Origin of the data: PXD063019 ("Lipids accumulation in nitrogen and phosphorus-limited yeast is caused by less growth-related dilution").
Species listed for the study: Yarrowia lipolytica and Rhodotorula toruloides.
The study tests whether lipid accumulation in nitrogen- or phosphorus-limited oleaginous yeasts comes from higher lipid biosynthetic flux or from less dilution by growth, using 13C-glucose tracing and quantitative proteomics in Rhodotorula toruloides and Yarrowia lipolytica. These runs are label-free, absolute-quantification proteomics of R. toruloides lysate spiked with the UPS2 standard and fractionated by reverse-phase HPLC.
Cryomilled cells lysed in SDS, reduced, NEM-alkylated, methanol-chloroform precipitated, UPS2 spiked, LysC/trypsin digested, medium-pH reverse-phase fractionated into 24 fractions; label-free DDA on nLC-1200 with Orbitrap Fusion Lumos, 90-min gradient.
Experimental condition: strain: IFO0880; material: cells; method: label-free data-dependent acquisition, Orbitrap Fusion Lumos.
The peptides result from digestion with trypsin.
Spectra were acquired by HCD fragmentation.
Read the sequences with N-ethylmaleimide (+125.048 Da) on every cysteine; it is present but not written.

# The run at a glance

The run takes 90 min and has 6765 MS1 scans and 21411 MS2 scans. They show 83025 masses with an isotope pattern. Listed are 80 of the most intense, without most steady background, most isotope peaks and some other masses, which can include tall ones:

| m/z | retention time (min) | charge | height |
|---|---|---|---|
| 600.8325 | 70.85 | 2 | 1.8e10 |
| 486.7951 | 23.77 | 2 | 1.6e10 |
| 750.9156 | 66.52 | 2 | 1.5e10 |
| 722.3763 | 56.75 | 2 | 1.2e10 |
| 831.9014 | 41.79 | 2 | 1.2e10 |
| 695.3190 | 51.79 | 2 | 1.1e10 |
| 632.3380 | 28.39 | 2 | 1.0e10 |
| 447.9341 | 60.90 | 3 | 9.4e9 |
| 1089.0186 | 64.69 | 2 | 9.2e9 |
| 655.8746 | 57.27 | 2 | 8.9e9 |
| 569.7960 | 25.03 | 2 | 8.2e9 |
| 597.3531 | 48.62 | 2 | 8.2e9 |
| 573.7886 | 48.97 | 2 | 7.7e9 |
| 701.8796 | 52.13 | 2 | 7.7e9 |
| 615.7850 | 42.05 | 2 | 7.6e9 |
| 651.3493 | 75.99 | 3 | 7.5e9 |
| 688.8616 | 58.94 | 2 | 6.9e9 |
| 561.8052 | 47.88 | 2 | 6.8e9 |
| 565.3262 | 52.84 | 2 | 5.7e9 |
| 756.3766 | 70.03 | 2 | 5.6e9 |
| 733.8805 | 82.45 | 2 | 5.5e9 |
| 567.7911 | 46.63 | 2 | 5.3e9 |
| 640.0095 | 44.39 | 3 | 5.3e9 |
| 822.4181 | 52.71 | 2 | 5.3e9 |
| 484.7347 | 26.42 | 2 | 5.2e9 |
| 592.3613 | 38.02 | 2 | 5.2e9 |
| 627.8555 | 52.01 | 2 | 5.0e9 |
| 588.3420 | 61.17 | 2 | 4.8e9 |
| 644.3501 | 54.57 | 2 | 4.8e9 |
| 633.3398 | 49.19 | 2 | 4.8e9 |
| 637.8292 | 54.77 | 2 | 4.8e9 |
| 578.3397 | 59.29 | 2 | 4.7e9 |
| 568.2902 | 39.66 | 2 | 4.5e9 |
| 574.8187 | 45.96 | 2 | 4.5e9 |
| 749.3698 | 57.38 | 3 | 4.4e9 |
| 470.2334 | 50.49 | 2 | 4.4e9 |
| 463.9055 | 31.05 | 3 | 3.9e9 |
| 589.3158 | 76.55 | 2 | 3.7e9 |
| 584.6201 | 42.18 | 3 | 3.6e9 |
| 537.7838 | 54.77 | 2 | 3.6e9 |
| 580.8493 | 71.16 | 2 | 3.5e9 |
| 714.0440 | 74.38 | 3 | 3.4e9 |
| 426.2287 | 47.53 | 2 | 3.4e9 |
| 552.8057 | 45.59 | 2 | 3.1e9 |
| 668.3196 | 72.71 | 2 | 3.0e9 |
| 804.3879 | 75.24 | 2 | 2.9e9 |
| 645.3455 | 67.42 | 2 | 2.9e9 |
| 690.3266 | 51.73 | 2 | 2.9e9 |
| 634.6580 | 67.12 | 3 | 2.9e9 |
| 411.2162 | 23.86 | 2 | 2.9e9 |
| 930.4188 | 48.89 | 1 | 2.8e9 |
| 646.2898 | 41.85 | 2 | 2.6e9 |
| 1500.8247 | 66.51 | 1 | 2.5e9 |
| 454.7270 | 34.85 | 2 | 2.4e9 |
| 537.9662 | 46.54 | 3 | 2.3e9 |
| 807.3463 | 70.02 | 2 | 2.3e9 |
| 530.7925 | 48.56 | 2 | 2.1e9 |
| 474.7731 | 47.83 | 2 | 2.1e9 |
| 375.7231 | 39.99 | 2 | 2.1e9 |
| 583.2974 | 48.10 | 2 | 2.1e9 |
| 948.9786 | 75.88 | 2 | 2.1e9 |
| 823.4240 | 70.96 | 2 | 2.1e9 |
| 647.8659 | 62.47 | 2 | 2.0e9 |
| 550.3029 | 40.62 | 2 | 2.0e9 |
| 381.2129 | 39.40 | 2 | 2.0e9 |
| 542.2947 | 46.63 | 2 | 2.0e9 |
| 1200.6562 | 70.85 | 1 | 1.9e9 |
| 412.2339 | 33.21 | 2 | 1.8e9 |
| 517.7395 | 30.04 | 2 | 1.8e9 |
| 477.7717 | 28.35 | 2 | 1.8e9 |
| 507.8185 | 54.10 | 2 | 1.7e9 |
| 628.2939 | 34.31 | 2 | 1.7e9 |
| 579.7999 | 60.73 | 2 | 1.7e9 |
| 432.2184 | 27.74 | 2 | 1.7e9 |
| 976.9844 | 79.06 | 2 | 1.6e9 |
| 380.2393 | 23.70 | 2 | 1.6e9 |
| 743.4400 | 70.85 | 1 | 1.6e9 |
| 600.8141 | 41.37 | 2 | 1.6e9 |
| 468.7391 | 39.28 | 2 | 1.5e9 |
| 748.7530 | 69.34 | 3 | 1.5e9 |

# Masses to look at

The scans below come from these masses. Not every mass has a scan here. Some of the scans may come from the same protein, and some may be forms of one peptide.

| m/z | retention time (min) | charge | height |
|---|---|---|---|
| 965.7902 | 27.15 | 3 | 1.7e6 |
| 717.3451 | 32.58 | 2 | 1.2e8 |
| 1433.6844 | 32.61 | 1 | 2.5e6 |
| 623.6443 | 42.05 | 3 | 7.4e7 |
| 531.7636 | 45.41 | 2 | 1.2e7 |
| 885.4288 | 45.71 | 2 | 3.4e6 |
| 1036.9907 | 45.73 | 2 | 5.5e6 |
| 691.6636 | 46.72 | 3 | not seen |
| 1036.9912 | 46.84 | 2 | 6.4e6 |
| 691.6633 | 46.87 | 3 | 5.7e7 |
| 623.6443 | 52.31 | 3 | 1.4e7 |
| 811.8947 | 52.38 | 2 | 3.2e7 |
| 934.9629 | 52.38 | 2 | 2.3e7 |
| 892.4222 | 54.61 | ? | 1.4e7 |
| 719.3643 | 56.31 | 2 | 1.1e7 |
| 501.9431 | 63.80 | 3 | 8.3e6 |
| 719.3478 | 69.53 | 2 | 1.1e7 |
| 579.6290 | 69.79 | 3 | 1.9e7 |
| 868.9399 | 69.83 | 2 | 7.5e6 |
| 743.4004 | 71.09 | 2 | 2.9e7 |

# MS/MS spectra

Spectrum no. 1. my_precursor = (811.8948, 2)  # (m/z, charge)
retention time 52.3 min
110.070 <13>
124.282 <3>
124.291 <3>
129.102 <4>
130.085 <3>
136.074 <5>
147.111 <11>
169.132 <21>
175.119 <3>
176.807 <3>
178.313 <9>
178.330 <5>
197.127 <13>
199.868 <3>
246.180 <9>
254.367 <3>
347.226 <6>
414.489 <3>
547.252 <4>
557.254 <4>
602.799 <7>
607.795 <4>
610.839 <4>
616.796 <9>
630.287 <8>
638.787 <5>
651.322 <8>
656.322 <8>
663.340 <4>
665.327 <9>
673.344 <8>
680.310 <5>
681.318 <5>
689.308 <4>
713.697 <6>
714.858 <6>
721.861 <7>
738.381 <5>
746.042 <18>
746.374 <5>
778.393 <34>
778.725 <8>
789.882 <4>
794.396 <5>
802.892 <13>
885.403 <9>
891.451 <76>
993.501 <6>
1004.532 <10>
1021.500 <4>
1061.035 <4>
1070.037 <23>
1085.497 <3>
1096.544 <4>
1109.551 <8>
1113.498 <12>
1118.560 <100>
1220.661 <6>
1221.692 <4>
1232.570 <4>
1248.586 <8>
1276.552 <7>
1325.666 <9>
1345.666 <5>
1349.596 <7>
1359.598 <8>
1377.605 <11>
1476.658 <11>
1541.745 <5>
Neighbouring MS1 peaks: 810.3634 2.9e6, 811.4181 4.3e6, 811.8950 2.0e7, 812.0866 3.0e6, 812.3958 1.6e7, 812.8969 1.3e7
Explained peaks:
  129.102 y_1-H2O
  130.085 y_1-NH3
  136.074 imm(Y)
  147.111 y_1
  246.180 y_2
  347.226 y_3
  557.254 b_10++
  630.287 b_5
  638.787 b_11++
  680.310 b_12-H2O++
  689.308 b_12++
  738.381 y_6
  802.892 p-H2O++
  885.403 b_8
  993.501 y_9
  1085.497 a_10
  1113.498 b_10
  1276.552 b_11
  1359.598 b_12-H2O
  1377.605 b_12
  1476.658 b_13
Candidate peptides:
  SEEQRPGTPMYTVK 85%
Source protein: Elongation factor 2 (AAT19DRAFT_14093, A0A2T0AAN7)

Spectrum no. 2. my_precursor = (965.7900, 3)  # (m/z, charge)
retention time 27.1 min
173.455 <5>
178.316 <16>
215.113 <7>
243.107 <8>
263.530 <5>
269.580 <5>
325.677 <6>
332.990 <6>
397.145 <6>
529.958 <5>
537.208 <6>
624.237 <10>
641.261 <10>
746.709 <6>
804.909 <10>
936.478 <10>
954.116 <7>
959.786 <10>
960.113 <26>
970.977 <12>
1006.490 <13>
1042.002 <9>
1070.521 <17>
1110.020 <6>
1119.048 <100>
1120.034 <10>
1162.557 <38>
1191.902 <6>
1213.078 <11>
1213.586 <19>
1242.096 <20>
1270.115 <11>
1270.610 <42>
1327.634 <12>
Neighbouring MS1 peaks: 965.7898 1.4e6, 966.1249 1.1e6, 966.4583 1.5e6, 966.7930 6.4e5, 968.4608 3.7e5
Explained peaks:
  215.113 a_4
  243.107 b_4
  397.145 b_6-NH3
  641.261 b_9-H2O
  804.909 y_16++
  936.478 y_9
  959.786 p-H2O+++
  960.113 p-NH3+++
  970.977 y_20++
  1006.490 y_21++
  1042.002 y_22++
  1070.521 y_23++
  1119.048 y_24++
  1162.557 y_25++
  1213.078 y_26++
  1213.586 y_26++ isotope
  1270.115 y_28++
Candidate peptides:
  GGGANGGTSPGAASSSAGPSTSSRPPQPSAPSR 90%
Source protein: Aurora kinase (FGENESH: predicted gene_11.127, A0A0K3CMU6)

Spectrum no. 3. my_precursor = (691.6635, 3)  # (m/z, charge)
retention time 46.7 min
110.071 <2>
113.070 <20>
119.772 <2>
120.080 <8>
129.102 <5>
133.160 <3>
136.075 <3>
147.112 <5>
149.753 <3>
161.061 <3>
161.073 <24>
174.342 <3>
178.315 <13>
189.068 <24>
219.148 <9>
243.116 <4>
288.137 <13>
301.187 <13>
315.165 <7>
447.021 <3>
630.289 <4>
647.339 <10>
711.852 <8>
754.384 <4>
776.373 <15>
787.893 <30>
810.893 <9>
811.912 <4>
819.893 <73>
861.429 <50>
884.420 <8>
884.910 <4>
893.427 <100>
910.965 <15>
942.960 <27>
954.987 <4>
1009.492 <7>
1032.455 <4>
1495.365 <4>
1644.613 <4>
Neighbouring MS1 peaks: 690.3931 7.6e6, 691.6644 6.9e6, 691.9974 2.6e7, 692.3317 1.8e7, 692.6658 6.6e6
Explained peaks:
  120.080 imm(F)
  129.102 y_1-H2O
  136.075 imm(Y)
  147.112 y_1
  161.073 a_2
  189.068 b_2
  288.137 b_3
  647.339 y_11++
  711.852 y_12++
  754.384 y_6
  776.373 y_13++
  787.893 y_14-CH4SO++
  810.893 y_14-H2O++
  819.893 y_14++
  861.429 y_15-CH4SO++
  884.420 y_15-H2O++
  884.910 y_15-NH3++
  893.427 y_15++
  910.965 y_16-CH4SO++
  942.960 y_16++
  1009.492 y_9
Candidate peptides:
  GMVFSEEQRPGTPM(ox)YTVK 99%
Source protein: Elongation factor 2 (AAT19DRAFT_14093, A0A2T0AAN7)

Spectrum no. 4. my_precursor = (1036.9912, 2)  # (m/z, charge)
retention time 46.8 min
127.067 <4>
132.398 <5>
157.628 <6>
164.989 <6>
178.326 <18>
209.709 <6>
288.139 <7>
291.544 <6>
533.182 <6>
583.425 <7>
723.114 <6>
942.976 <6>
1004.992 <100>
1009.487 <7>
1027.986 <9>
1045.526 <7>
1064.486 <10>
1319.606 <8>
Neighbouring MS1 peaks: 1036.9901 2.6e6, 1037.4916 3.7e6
Explained peaks:
  288.139 b_3
  942.976 y_16++
  1004.992 p-CH4SO++
  1027.986 p-H2O++
  1064.486 b_9
  1319.606 b_12
Candidate peptides:
  GMVFSEEQRPGTPM(ox)YTVK 60%
Source protein: Elongation factor 2 (AAT19DRAFT_14093, A0A2T0AAN7), if the peptide is right

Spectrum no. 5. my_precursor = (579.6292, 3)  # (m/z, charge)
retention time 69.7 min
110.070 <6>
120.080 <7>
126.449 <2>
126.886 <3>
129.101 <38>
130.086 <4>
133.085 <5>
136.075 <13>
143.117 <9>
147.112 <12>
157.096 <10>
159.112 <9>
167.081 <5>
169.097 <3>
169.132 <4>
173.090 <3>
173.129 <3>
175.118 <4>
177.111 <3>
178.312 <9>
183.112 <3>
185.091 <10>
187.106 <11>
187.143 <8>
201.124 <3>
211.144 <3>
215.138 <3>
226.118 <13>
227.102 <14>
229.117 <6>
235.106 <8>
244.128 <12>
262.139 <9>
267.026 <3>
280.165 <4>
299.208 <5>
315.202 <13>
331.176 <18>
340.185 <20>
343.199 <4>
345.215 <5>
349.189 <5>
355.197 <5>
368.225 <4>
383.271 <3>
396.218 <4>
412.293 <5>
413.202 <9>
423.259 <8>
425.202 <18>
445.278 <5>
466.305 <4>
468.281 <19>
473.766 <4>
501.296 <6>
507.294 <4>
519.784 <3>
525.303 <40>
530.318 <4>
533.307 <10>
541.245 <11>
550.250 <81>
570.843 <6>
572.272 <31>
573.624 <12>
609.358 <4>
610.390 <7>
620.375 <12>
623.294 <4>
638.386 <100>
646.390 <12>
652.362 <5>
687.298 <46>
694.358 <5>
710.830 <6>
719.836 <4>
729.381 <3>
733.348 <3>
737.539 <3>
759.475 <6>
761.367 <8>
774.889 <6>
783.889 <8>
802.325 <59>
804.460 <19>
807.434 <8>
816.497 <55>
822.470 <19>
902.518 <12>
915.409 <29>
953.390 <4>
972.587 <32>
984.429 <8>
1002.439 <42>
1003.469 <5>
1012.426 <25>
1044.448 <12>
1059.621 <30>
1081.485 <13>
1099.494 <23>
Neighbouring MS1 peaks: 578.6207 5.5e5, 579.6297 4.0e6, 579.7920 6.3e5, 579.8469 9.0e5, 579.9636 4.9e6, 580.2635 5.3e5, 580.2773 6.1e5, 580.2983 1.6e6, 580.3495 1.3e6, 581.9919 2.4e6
Explained peaks:
  120.080 imm(F)
  129.101 y_1-H2O
  130.086 y_1-NH3
  136.075 imm(Y)
  143.117 a_2
  147.112 y_1
  157.096 internal-PS-CO
  167.081 internal-PS-H2O
  173.129 internal-SL-CO
  183.112 internal-SL-H2O
  185.091 internal-PS
  201.124 internal-SL
  211.144 internal-IP
  227.102 internal-PE
  229.117 internal-LD
  244.128 y_2-H2O
  262.139 y_2
  299.208 b_3
  340.185 internal-PEI
  355.197 internal-KPE
  368.225 b_7++
  413.202 internal-PSLD
  425.202 y_3
  468.281 b_9++
  507.294 b_5-H2O
  525.303 b_5
  541.245 y_9-H2O++
  550.250 y_9++
  572.272 y_4
  573.624 p-H2O+++
  610.390 a_6
  620.375 b_6-H2O
  638.386 b_6
  687.298 y_5
  710.830 y_12-H2O++
  719.836 y_12++
  774.889 y_13-H2O++
  783.889 y_13++
  802.325 y_6
  804.460 b_8-H2O
  822.470 b_8
  915.409 y_7
  984.429 y_8-H2O
  1002.439 y_8
  1081.485 y_9-H2O
  1099.494 y_9
Candidate peptides:
  GLKPEIPSLDN(deam)FYDK 99%
Source protein: Elongation factor 2 (AAT19DRAFT_14093, A0A2T0AAN7)

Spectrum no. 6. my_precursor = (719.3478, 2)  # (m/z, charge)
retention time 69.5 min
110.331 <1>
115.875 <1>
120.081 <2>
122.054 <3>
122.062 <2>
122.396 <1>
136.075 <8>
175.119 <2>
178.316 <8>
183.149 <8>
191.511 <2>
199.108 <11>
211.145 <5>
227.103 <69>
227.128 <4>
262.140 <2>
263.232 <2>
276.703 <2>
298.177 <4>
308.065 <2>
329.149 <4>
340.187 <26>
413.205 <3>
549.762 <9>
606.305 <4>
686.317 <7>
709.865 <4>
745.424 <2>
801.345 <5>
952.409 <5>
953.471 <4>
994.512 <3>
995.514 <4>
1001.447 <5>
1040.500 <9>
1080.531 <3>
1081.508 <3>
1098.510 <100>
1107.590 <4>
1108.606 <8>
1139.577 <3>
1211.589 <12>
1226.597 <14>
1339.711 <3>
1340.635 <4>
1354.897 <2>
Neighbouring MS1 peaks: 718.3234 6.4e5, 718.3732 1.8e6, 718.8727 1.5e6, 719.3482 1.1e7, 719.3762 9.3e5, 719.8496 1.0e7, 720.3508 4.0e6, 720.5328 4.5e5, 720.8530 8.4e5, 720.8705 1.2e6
Explained peaks:
  120.081 imm(F)
  136.075 imm(Y)
  183.149 internal-IP-CO
  199.108 a_2
  211.145 internal-IP
  227.103 b_2
  262.140 y_2
  298.177 internal-IPS
  340.187 b_3
  413.205 internal-PSLD
  549.762 y_9++
  606.305 y_10++
  686.317 y_5
  801.345 y_6
  1001.447 y_8
  1098.510 y_9
  1211.589 y_10
  1340.635 y_11
Candidate peptides:
  PEIPSLDNFYDK 99%
Source protein: Elongation factor 2 (AAT19DRAFT_14093, A0A2T0AAN7)

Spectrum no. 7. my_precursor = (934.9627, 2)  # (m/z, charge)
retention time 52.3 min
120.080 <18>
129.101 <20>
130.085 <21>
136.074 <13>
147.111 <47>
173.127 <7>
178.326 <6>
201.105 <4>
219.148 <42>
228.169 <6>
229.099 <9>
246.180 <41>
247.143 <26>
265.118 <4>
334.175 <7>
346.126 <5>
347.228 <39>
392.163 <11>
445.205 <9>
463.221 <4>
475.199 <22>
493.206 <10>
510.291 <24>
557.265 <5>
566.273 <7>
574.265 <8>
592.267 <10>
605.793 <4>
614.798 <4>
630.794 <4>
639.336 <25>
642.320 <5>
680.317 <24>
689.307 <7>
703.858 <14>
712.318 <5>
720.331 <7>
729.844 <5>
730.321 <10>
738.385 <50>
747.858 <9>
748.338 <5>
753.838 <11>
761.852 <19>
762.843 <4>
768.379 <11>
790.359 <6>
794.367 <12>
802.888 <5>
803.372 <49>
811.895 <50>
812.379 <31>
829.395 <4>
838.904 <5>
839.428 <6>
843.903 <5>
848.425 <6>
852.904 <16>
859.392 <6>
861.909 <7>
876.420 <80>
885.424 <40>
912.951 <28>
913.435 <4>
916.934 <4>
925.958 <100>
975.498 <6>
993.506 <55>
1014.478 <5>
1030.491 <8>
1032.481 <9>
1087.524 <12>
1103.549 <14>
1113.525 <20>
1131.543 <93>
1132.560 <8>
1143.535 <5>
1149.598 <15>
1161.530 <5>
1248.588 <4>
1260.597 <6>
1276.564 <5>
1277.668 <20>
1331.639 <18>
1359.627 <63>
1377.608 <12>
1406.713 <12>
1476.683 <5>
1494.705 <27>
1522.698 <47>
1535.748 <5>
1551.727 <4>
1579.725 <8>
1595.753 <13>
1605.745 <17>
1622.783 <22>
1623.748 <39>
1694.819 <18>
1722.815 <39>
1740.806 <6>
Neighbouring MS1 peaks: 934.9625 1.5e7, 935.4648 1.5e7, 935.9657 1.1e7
Against scan 1, the neutral mass is about 246.14 Da heavier. The two peak together, so the shorter may have broken off the longer in the ion source. Shared peaks include that scan's y_1, y_2, y_3, y_6 and y_9. Moved by the same mass, divided by the ion's charge: that scan's b_5 to 876.420 (b_7 here), b_8 to 1131.543 (b_10 here), b_10 to 1359.627 (b_12 here), b_10++ to 680.317 (b_12++ here), b_11 to 1522.698 (b_13 here).
Explained peaks:
  120.080 imm(F)
  129.101 y_1-H2O
  130.085 y_1-NH3
  136.074 imm(Y)
  147.111 y_1
  201.105 internal-PM-CO
  219.148 a_2
  228.169 y_2-H2O
  229.099 internal-PM
  246.180 y_2
  247.143 b_2
  265.118 internal-YT
  334.175 b_3
  346.126 internal-SEE
  347.228 y_3
  392.163 internal-PMY
  445.205 b_4-H2O
  463.221 b_4
  510.291 y_4
  557.265 b_10-H2O++
  566.273 b_10++
  592.267 b_5
  605.793 b_11-H2O++
  614.798 b_11++
  639.336 y_11++
  680.317 b_12++
  703.858 y_12++
  738.385 y_6
  761.852 b_13++
  768.379 y_13++
  802.888 y_14-H2O++
  803.372 b_14-H2O++
  811.895 y_14++
  812.379 b_14++
  839.428 y_7
  848.425 a_7
  852.904 b_15-H2O++
  859.392 b_7-NH3
  861.909 b_15++
  876.420 b_7
  885.424 y_15++
  925.958 p-H2O++
  975.498 y_9-H2O
  993.506 y_9
  1030.491 b_9
  1103.549 a_10
  1113.525 b_10-H2O
  1131.543 b_10
  1149.598 y_10
  1277.668 y_11
  1331.639 a_12
  1359.627 b_12
  1406.713 y_12
  1494.705 a_13
  1522.698 b_13
  1535.748 y_13
  1595.753 a_14
  1605.745 b_14-H2O
  1622.783 y_14
  1623.748 b_14
  1694.819 a_15
  1722.815 b_15
Candidate peptides:
  VFSEEQRPGTPMYTVK 99%
Source protein: Elongation factor 2 (AAT19DRAFT_14093, A0A2T0AAN7)

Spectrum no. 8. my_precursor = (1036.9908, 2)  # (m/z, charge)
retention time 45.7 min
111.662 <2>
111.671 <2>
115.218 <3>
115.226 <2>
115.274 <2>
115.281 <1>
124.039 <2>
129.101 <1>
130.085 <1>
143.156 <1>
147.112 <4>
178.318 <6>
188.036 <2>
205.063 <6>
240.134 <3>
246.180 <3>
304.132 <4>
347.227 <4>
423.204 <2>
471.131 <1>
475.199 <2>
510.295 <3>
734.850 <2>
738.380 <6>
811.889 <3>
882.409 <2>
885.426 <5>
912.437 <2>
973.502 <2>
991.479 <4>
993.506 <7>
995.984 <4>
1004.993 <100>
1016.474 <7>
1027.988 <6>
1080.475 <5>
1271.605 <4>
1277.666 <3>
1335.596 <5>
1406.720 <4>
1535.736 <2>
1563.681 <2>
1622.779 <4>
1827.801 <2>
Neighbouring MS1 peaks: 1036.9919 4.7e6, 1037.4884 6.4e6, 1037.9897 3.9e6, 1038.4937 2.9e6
Relative to scan 7, the neutral mass is about 204.06 Da heavier. Recurring here: scan 7's y_6, y_9, y_11, y_12, y_13, y_14, y_14++ and y_15++. Shifted by that mass: scan 7's b_7 to 1080.475 (b_9 here), b_10 to 1335.596 (b_12 here), b_12 to 1563.681 (b_14 here), b_14 to 1827.801 (b_16 here).
Explained peaks:
  129.101 y_1-H2O
  130.085 y_1-NH3
  147.112 y_1
  205.063 b_2
  240.134 b_3-CH4SO
  246.180 y_2
  304.132 b_3
  347.227 y_3
  510.295 y_4
  738.380 y_6
  811.889 y_14++
  885.426 y_15++
  993.506 y_9
  1004.993 p-CH4SO++
  1016.474 b_9-CH4SO
  1027.988 p-H2O++
  1080.475 b_9
  1271.605 b_12-CH4SO
  1277.666 y_11
  1335.596 b_12
  1406.720 y_12
  1535.736 y_13
  1563.681 b_14
  1622.779 y_14
  1827.801 b_16
Candidate peptides:
  GM(ox)VFSEEQRPGTPMYTVK 99%
Source protein: Elongation factor 2 (AAT19DRAFT_14093, A0A2T0AAN7)

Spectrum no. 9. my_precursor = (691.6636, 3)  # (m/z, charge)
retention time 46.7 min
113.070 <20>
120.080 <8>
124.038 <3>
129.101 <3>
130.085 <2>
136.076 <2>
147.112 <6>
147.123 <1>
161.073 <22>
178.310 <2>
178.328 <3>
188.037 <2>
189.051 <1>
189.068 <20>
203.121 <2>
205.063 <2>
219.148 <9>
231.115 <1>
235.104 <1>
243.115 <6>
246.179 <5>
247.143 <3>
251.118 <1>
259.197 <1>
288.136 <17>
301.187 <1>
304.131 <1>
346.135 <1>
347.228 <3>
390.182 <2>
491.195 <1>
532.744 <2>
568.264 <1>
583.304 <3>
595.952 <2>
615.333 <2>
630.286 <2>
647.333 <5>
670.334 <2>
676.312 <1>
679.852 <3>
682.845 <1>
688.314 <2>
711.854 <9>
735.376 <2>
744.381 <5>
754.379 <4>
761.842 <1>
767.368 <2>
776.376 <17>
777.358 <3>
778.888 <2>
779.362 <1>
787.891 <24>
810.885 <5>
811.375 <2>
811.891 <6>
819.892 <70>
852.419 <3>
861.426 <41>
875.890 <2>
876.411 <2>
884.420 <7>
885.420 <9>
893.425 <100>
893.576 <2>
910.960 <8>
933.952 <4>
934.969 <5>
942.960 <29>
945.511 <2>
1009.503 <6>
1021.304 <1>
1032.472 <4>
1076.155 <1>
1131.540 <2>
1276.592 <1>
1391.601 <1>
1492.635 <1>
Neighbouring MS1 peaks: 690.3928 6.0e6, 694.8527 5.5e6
Same precursor as scan 3 and at about the same time. Shared peaks include scan 3's y_6, y_9, y_11++, y_12++, y_13++, y_14++, y_15++ and y_16++.
Explained peaks:
  120.080 imm(F)
  129.101 y_1-H2O
  130.085 y_1-NH3
  136.076 imm(Y)
  147.112 y_1
  161.073 a_2
  189.068 b_2
  203.121 internal-MV-CO
  219.148 internal-VF-CO
  231.115 internal-MV
  246.179 y_2
  247.143 internal-VF
  288.136 b_3
  347.228 y_3
  532.744 b_9++
  583.304 y_10++
  595.952 y_15+++
  615.333 y_11-CH4SO++
  647.333 y_11++
  670.334 p-CH4SO+++
  679.852 y_12-CH4SO++
  711.854 y_12++
  744.381 y_13-CH4SO++
  754.379 y_6
  767.368 y_13-H2O++
  776.376 y_13++
  787.891 y_14-CH4SO++
  810.885 y_14-H2O++
  811.375 y_14-NH3++
  819.892 y_14++
  861.426 y_15-CH4SO++
  884.420 y_15-H2O++
  893.425 y_15++
  910.960 y_16-CH4SO++
  933.952 y_16-H2O++
  942.960 y_16++
  1009.503 y_9
Candidate peptides:
  GMVFSEEQRPGTPM(ox)YTVK 99%
Source protein: Elongation factor 2 (AAT19DRAFT_14093, A0A2T0AAN7)

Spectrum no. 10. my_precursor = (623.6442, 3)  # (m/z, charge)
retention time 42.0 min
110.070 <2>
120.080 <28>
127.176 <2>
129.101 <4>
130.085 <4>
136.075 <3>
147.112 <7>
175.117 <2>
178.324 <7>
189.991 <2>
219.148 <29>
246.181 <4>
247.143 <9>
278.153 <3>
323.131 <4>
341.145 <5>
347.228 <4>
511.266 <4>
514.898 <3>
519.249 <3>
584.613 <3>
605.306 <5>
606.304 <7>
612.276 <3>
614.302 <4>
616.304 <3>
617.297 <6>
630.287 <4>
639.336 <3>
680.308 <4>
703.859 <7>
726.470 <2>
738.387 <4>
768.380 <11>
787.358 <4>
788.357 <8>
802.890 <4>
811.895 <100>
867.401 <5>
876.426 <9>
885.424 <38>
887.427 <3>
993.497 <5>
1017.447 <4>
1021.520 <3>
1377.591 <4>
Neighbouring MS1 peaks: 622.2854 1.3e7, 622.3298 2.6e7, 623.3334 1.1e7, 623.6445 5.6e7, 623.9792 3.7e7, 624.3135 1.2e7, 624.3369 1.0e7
Same neutral mass as scan 7, in a different charge state, but 10 min earlier. The peaks in common include that scan's y_3, y_6, y_9, y_11++, y_12++, y_13++, y_14++ and y_15++.
Explained peaks:
  120.080 imm(F)
  129.101 y_1-H2O
  130.085 y_1-NH3
  136.075 imm(Y)
  147.112 y_1
  219.148 a_2
  246.181 y_2
  247.143 b_2
  347.228 y_3
  639.336 y_11++
  703.859 y_12++
  738.387 y_6
  768.380 y_13++
  802.890 y_14-H2O++
  811.895 y_14++
  876.426 b_7
  885.424 y_15++
  993.497 y_9
Candidate peptides:
  VFSEEQRPGTPMYTVK 99%
Source protein: Elongation factor 2 (AAT19DRAFT_14093, A0A2T0AAN7)

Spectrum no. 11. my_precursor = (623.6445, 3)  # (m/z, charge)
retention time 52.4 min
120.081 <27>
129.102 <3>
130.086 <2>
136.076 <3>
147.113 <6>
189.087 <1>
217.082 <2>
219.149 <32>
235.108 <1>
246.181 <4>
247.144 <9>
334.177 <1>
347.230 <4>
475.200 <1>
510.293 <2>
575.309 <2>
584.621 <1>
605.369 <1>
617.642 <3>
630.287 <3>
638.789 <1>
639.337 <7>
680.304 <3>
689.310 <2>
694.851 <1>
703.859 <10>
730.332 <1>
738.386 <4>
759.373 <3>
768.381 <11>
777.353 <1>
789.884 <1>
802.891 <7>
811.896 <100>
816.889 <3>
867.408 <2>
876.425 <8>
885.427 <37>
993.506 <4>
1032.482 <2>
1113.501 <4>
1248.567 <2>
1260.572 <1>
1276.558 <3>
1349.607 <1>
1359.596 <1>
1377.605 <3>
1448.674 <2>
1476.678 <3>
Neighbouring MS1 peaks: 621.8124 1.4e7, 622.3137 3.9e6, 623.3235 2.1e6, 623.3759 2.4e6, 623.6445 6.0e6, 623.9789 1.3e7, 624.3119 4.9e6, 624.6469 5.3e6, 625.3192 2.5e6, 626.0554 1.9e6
The same neutral mass as scan 7, at another charge and at about the same time. Shared peaks include scan 7's y_4, y_6, y_9, y_11++, y_12++, y_13++, y_14++ and y_15++.
Explained peaks:
  120.081 imm(F)
  129.102 y_1-H2O
  130.086 y_1-NH3
  136.076 imm(Y)
  147.113 y_1
  189.087 internal-SE-CO
  217.082 internal-SE
  219.149 a_2
  235.108 internal-FS
  246.181 y_2
  247.144 b_2
  334.177 b_3
  347.230 y_3
  510.293 y_4
  575.309 y_10++
  617.642 p-H2O+++
  639.337 y_11++
  694.851 y_12-H2O++
  703.859 y_12++
  738.386 y_6
  759.373 y_13-H2O++
  768.381 y_13++
  802.891 y_14-H2O++
  811.896 y_14++
  876.425 b_7
  885.427 y_15++
  993.506 y_9
Candidate peptides:
  VFSEEQRPGTPMYTVK 99%
Source protein: Elongation factor 2 (AAT19DRAFT_14093, A0A2T0AAN7)

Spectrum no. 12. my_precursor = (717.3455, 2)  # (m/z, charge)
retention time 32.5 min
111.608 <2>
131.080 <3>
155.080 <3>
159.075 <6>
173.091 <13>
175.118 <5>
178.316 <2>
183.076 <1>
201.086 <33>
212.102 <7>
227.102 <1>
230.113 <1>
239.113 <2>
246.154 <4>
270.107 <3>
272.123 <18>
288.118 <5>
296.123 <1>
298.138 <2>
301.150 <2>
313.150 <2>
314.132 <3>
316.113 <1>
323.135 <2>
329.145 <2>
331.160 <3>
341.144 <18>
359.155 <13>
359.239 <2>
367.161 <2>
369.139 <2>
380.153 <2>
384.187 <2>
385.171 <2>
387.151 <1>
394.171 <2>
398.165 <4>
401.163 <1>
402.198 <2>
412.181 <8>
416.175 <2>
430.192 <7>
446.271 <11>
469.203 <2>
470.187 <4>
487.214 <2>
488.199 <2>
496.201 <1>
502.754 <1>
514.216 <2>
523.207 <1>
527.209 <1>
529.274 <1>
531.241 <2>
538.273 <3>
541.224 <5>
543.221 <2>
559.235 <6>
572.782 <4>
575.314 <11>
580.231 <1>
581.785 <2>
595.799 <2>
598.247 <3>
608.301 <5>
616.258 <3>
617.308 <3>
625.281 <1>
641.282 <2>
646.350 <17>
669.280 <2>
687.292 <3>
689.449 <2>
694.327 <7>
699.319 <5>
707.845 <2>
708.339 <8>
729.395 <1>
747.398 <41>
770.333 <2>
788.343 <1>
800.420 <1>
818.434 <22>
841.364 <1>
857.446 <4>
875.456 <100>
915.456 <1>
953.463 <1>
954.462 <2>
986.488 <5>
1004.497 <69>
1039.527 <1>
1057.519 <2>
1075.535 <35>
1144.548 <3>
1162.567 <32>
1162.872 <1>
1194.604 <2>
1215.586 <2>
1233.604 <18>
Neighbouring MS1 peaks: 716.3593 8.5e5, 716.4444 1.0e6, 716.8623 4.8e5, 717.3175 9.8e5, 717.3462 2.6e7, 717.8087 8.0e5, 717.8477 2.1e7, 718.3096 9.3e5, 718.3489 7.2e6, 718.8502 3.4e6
Explained peaks:
  131.080 internal-AS-CO
  159.075 internal-AS
  173.091 a_2
  175.118 y_1
  183.076 b_2-H2O
  201.086 b_2
  212.102 internal-ASA-H2O
  230.113 internal-ASA
  246.154 y_2
  270.107 internal-EAS-H2O
  272.123 b_3
  288.118 internal-EAS
  301.150 internal-GATA
  329.145 internal-AEGA
  331.160 a_4
  341.144 b_4-H2O
  359.155 b_4
  359.239 y_3
  402.198 a_5
  412.181 b_5-H2O
  430.192 b_5
  446.271 y_4
  502.754 y_10++
  531.241 a_6
  538.273 y_11++
  541.224 b_6-H2O
  559.235 b_6
  572.782 y_12-H2O++
  575.314 y_5
  581.785 y_12++
  598.247 b_7-H2O
  608.301 y_13-H2O++
  616.258 b_7
  617.308 y_13++
  646.350 y_6
  669.280 b_8-H2O
  687.292 b_8
  708.339 p-H2O++
  747.398 y_7
  770.333 b_9-H2O
  788.343 b_9
  800.420 y_8-H2O
  818.434 y_8
  841.364 b_10-H2O
  857.446 y_9-H2O
  875.456 y_9
  986.488 y_10-H2O
  1004.497 y_10
  1057.519 y_11-H2O
  1075.535 y_11
  1144.548 y_12-H2O
  1162.567 y_12
  1215.586 y_13-H2O
  1233.604 y_13
Candidate peptides:
  AEASAEGATAESLAR 99%
Source protein: Translation initiation factor eIF-2B subunit alpha/beta/delta-like protein (FGENESH: predicted gene_3.562, A0A0K3CCG3)

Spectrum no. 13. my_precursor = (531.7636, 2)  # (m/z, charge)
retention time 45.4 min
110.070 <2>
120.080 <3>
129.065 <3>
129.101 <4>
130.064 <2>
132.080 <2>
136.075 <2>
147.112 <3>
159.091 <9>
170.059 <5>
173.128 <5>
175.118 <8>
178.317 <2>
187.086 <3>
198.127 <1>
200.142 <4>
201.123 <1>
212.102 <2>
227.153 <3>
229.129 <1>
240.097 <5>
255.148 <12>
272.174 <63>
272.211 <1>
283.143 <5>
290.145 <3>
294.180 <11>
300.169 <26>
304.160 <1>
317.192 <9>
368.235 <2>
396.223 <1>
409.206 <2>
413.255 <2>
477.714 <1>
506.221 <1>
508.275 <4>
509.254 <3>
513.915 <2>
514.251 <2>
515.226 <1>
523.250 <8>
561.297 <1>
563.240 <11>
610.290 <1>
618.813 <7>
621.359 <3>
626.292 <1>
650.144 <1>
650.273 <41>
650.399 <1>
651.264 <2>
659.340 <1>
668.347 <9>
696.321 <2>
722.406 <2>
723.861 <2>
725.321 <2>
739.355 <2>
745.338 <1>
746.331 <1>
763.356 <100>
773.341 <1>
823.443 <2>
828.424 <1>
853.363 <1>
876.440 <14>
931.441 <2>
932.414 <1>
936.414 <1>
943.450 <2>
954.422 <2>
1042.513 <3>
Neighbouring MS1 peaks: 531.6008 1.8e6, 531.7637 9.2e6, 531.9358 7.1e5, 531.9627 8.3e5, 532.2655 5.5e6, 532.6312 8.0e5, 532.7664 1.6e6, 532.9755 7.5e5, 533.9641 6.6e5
Explained peaks:
  159.091 imm(W)
  173.128 internal-IS-CO
  175.118 y_1
  201.123 internal-IS
  272.174 a_2
  290.145 y_2
  300.169 b_2
  413.255 b_3
  506.221 y_4
  523.250 p-NH3++
  563.240 y_5
  650.273 y_6
  746.331 y_7-NH3
  763.356 y_7
  876.440 y_8
Candidate peptides:
  WIISGSEDR 99%
Source protein: BY PROTMAP: gi|472581845|gb|EMS19560.1| WD repeat protein 44 [Rhodosporidium toruloides NP11] gi|647402584|emb|CDR48817.1| RHTO0S20e02036g1_1 [Rhodosporidium toruloides] (FGENESH: predicted gene_15.86, A0A0K3CMQ7)

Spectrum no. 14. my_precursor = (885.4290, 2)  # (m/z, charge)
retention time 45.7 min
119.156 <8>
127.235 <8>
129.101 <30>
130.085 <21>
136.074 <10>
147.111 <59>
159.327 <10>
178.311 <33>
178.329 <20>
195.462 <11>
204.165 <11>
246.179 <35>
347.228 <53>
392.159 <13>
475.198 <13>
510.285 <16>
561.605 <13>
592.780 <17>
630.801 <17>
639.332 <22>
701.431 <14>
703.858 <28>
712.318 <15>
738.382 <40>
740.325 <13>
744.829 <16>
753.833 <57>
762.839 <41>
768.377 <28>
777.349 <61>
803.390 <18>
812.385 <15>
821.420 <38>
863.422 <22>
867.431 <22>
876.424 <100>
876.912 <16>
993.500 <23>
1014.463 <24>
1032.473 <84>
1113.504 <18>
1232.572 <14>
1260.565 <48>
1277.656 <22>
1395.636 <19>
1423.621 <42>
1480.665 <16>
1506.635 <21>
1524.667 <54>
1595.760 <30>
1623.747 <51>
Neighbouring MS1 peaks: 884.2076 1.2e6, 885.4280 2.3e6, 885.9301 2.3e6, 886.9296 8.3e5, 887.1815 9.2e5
Against scan 10, this peptide measures about 99.07 Da lighter. Recurring here: that scan's y_1, y_2, y_3, y_6, y_9, y_11++, y_12++ and y_13++. Shifted by that mass: that scan's b_7 to 777.349 (b_6 here).
Explained peaks:
  129.101 y_1-H2O
  130.085 y_1-NH3
  136.074 imm(Y)
  147.111 y_1
  246.179 y_2
  347.228 y_3
  510.285 y_4
  639.332 y_11++
  703.858 y_12++
  712.318 b_12++
  738.382 y_6
  753.833 b_13-H2O++
  762.839 b_13++
  768.377 y_13++
  777.349 b_6
  803.390 y_14-NH3++
  812.385 b_14++
  821.420 y_7-H2O
  876.424 p-H2O++
  876.912 p-NH3++
  993.500 y_9
  1014.463 b_9-H2O
  1032.473 b_9
  1232.572 a_11
  1260.565 b_11
  1277.656 y_11
  1395.636 a_12
  1423.621 b_12
  1524.667 b_13
  1623.747 b_14
Candidate peptides:
  FSEEQRPGTPMYTVK 99%
Source protein: Elongation factor 2 (AAT19DRAFT_14093, A0A2T0AAN7)

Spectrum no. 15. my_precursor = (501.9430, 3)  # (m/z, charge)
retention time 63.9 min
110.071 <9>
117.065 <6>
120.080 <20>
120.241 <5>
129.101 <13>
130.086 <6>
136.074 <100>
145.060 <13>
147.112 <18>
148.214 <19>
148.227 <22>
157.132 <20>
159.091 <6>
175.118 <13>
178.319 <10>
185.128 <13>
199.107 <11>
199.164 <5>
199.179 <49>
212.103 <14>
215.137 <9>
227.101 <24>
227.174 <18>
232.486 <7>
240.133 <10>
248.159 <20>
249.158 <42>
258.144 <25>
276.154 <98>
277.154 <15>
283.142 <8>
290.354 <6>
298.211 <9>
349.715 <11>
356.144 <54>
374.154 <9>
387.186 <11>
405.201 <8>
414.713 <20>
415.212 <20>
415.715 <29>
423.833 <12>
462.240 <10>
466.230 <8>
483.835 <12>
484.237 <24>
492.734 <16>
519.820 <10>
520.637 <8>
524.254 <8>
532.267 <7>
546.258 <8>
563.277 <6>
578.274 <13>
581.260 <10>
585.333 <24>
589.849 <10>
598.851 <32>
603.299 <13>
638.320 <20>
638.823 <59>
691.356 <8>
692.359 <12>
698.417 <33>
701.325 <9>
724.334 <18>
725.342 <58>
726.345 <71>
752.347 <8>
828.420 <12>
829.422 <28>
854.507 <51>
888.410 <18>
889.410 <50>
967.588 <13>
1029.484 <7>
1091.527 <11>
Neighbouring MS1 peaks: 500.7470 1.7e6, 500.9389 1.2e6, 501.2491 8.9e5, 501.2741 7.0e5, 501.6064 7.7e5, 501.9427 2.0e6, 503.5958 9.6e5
Explained peaks:
  110.071 imm(H)
  117.065 a_2
  129.101 y_1-H2O
  130.086 y_1-NH3
  136.074 imm(Y)
  145.060 b_2
  147.112 y_1
  349.715 y_6++
  519.820 y_10++
  585.333 y_5
  589.849 y_12-H2O++
  598.851 y_12++
  698.417 y_6
  854.507 y_8
  967.588 y_9
Candidate peptides:
  SGYGTALGVITSLHK 99%
Source protein: a variant or close relative of Translation initiation factor eIF-2B subunit alpha/beta/delta-like protein (FGENESH: predicted gene_3.562, A0A0K3CCG3)

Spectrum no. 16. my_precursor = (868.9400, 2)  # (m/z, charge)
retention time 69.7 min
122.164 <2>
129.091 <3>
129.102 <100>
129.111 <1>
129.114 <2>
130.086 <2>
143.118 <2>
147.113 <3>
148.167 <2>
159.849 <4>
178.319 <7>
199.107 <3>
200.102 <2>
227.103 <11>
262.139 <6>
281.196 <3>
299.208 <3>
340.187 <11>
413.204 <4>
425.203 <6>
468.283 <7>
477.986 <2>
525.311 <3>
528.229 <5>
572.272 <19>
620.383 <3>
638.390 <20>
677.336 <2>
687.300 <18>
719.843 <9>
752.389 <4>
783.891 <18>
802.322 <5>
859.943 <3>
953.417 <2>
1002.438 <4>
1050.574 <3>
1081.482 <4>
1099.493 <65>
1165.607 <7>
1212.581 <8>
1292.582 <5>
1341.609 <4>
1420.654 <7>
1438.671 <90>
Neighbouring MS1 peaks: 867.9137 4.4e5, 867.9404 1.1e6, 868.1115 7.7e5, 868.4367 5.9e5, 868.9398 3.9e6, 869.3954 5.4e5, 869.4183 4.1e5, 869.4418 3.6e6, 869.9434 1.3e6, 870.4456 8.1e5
Same neutral mass as scan 5, in a different charge state and at about the same time. The peaks in common include that scan's y_3, y_4, y_5, y_6, y_8, y_9, y_12++ and y_13++.
Explained peaks:
  129.102 y_1-H2O
  130.086 y_1-NH3
  143.118 a_2
  147.113 y_1
  199.107 internal-PE-CO
  227.103 internal-PE
  262.139 y_2
  281.196 b_3-H2O
  299.208 b_3
  340.187 internal-PEI
  413.204 internal-PSLD
  425.203 y_3
  468.283 b_9++
  525.311 b_5
  528.229 internal-PSLDN(deam)
  572.272 y_4
  620.383 b_6-H2O
  638.390 b_6
  687.300 y_5
  719.843 y_12++
  783.891 y_13++
  802.322 y_6
  859.943 p-H2O++
  1002.438 y_8
  1050.574 b_10
  1081.482 y_9-H2O
  1099.493 y_9
  1165.607 b_11
  1212.581 y_10
  1341.609 y_11
  1420.654 y_12-H2O
  1438.671 y_12
Candidate peptides:
  GLKPEIPSLDN(deam)FYDK 99%
Source protein: Elongation factor 2 (AAT19DRAFT_14093, A0A2T0AAN7)

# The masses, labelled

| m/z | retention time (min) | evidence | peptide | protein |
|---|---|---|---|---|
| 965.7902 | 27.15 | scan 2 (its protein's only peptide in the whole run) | GGGANGGTSPGAASSSAGPSTSSRPPQPSAPSR | Aurora kinase (A0A0K3CMU6) (rests on one peptide) |
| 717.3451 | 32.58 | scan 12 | AEASAEGATAESLAR | Translation initiation factor eIF-2B subunit alpha/beta/delta-like protein (A0A0K3CCG3) |
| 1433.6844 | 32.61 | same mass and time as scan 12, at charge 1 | AEASAEGATAESLAR | Translation initiation factor eIF-2B subunit alpha/beta/delta-like protein (A0A0K3CCG3) |
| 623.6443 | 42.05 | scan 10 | VFSEEQRPGTPMYTVK | Elongation factor 2 (A0A2T0AAN7) |
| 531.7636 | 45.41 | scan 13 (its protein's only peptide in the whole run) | WIISGSEDR | BY PROTMAP: gi|472581845|gb|EMS19560.1| WD repeat protein 44 [Rhodosporidium toruloides NP11] gi|647402584|emb|CDR48817.1| RHTO0S20e02036g1_1 [Rhodosporidium toruloides] (A0A0K3CMQ7) (rests on one peptide) |
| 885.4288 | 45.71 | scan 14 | FSEEQRPGTPMYTVK | Elongation factor 2 (A0A2T0AAN7) |
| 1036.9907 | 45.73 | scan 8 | GM(ox)VFSEEQRPGTPMYTVK | Elongation factor 2 (A0A2T0AAN7) |
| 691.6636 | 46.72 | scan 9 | GMVFSEEQRPGTPM(ox)YTVK | Elongation factor 2 (A0A2T0AAN7) |
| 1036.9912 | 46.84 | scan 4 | GMVFSEEQRPGTPM(ox)YTVK (uncertain) | Elongation factor 2 (A0A2T0AAN7), if the peptide is right |
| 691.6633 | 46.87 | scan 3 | GMVFSEEQRPGTPM(ox)YTVK | Elongation factor 2 (A0A2T0AAN7) |
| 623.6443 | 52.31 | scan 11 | VFSEEQRPGTPMYTVK | Elongation factor 2 (A0A2T0AAN7) |
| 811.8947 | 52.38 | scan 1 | SEEQRPGTPMYTVK | Elongation factor 2 (A0A2T0AAN7) |
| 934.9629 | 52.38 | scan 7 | VFSEEQRPGTPMYTVK | Elongation factor 2 (A0A2T0AAN7) |
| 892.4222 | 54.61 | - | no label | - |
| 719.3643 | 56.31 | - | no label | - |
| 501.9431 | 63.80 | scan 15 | SGYGTALGVITSLHK | a variant or close relative of Translation initiation factor eIF-2B subunit alpha/beta/delta-like protein (A0A0K3CCG3) |
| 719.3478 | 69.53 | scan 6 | PEIPSLDNFYDK | Elongation factor 2 (A0A2T0AAN7) |
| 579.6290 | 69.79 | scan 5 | GLKPEIPSLDN(deam)FYDK | Elongation factor 2 (A0A2T0AAN7) |
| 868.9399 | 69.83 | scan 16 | GLKPEIPSLDN(deam)FYDK | Elongation factor 2 (A0A2T0AAN7) |
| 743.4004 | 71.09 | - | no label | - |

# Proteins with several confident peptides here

- Scans 1, 3, 5, 6, 7, 8, 9, 10, 11, 14 and 16: 6 peptides of Elongation factor 2 (AAT19DRAFT_14093, A0A2T0AAN7). These scans cover residues 796-813 and 871-885 of its 886 residues. Scan 4 may belong here too.
- Scans 12 and 15: 2 peptides of Translation initiation factor eIF-2B subunit alpha/beta/delta-like protein (FGENESH: predicted gene_3.562, A0A0K3CCG3) or of its close relatives.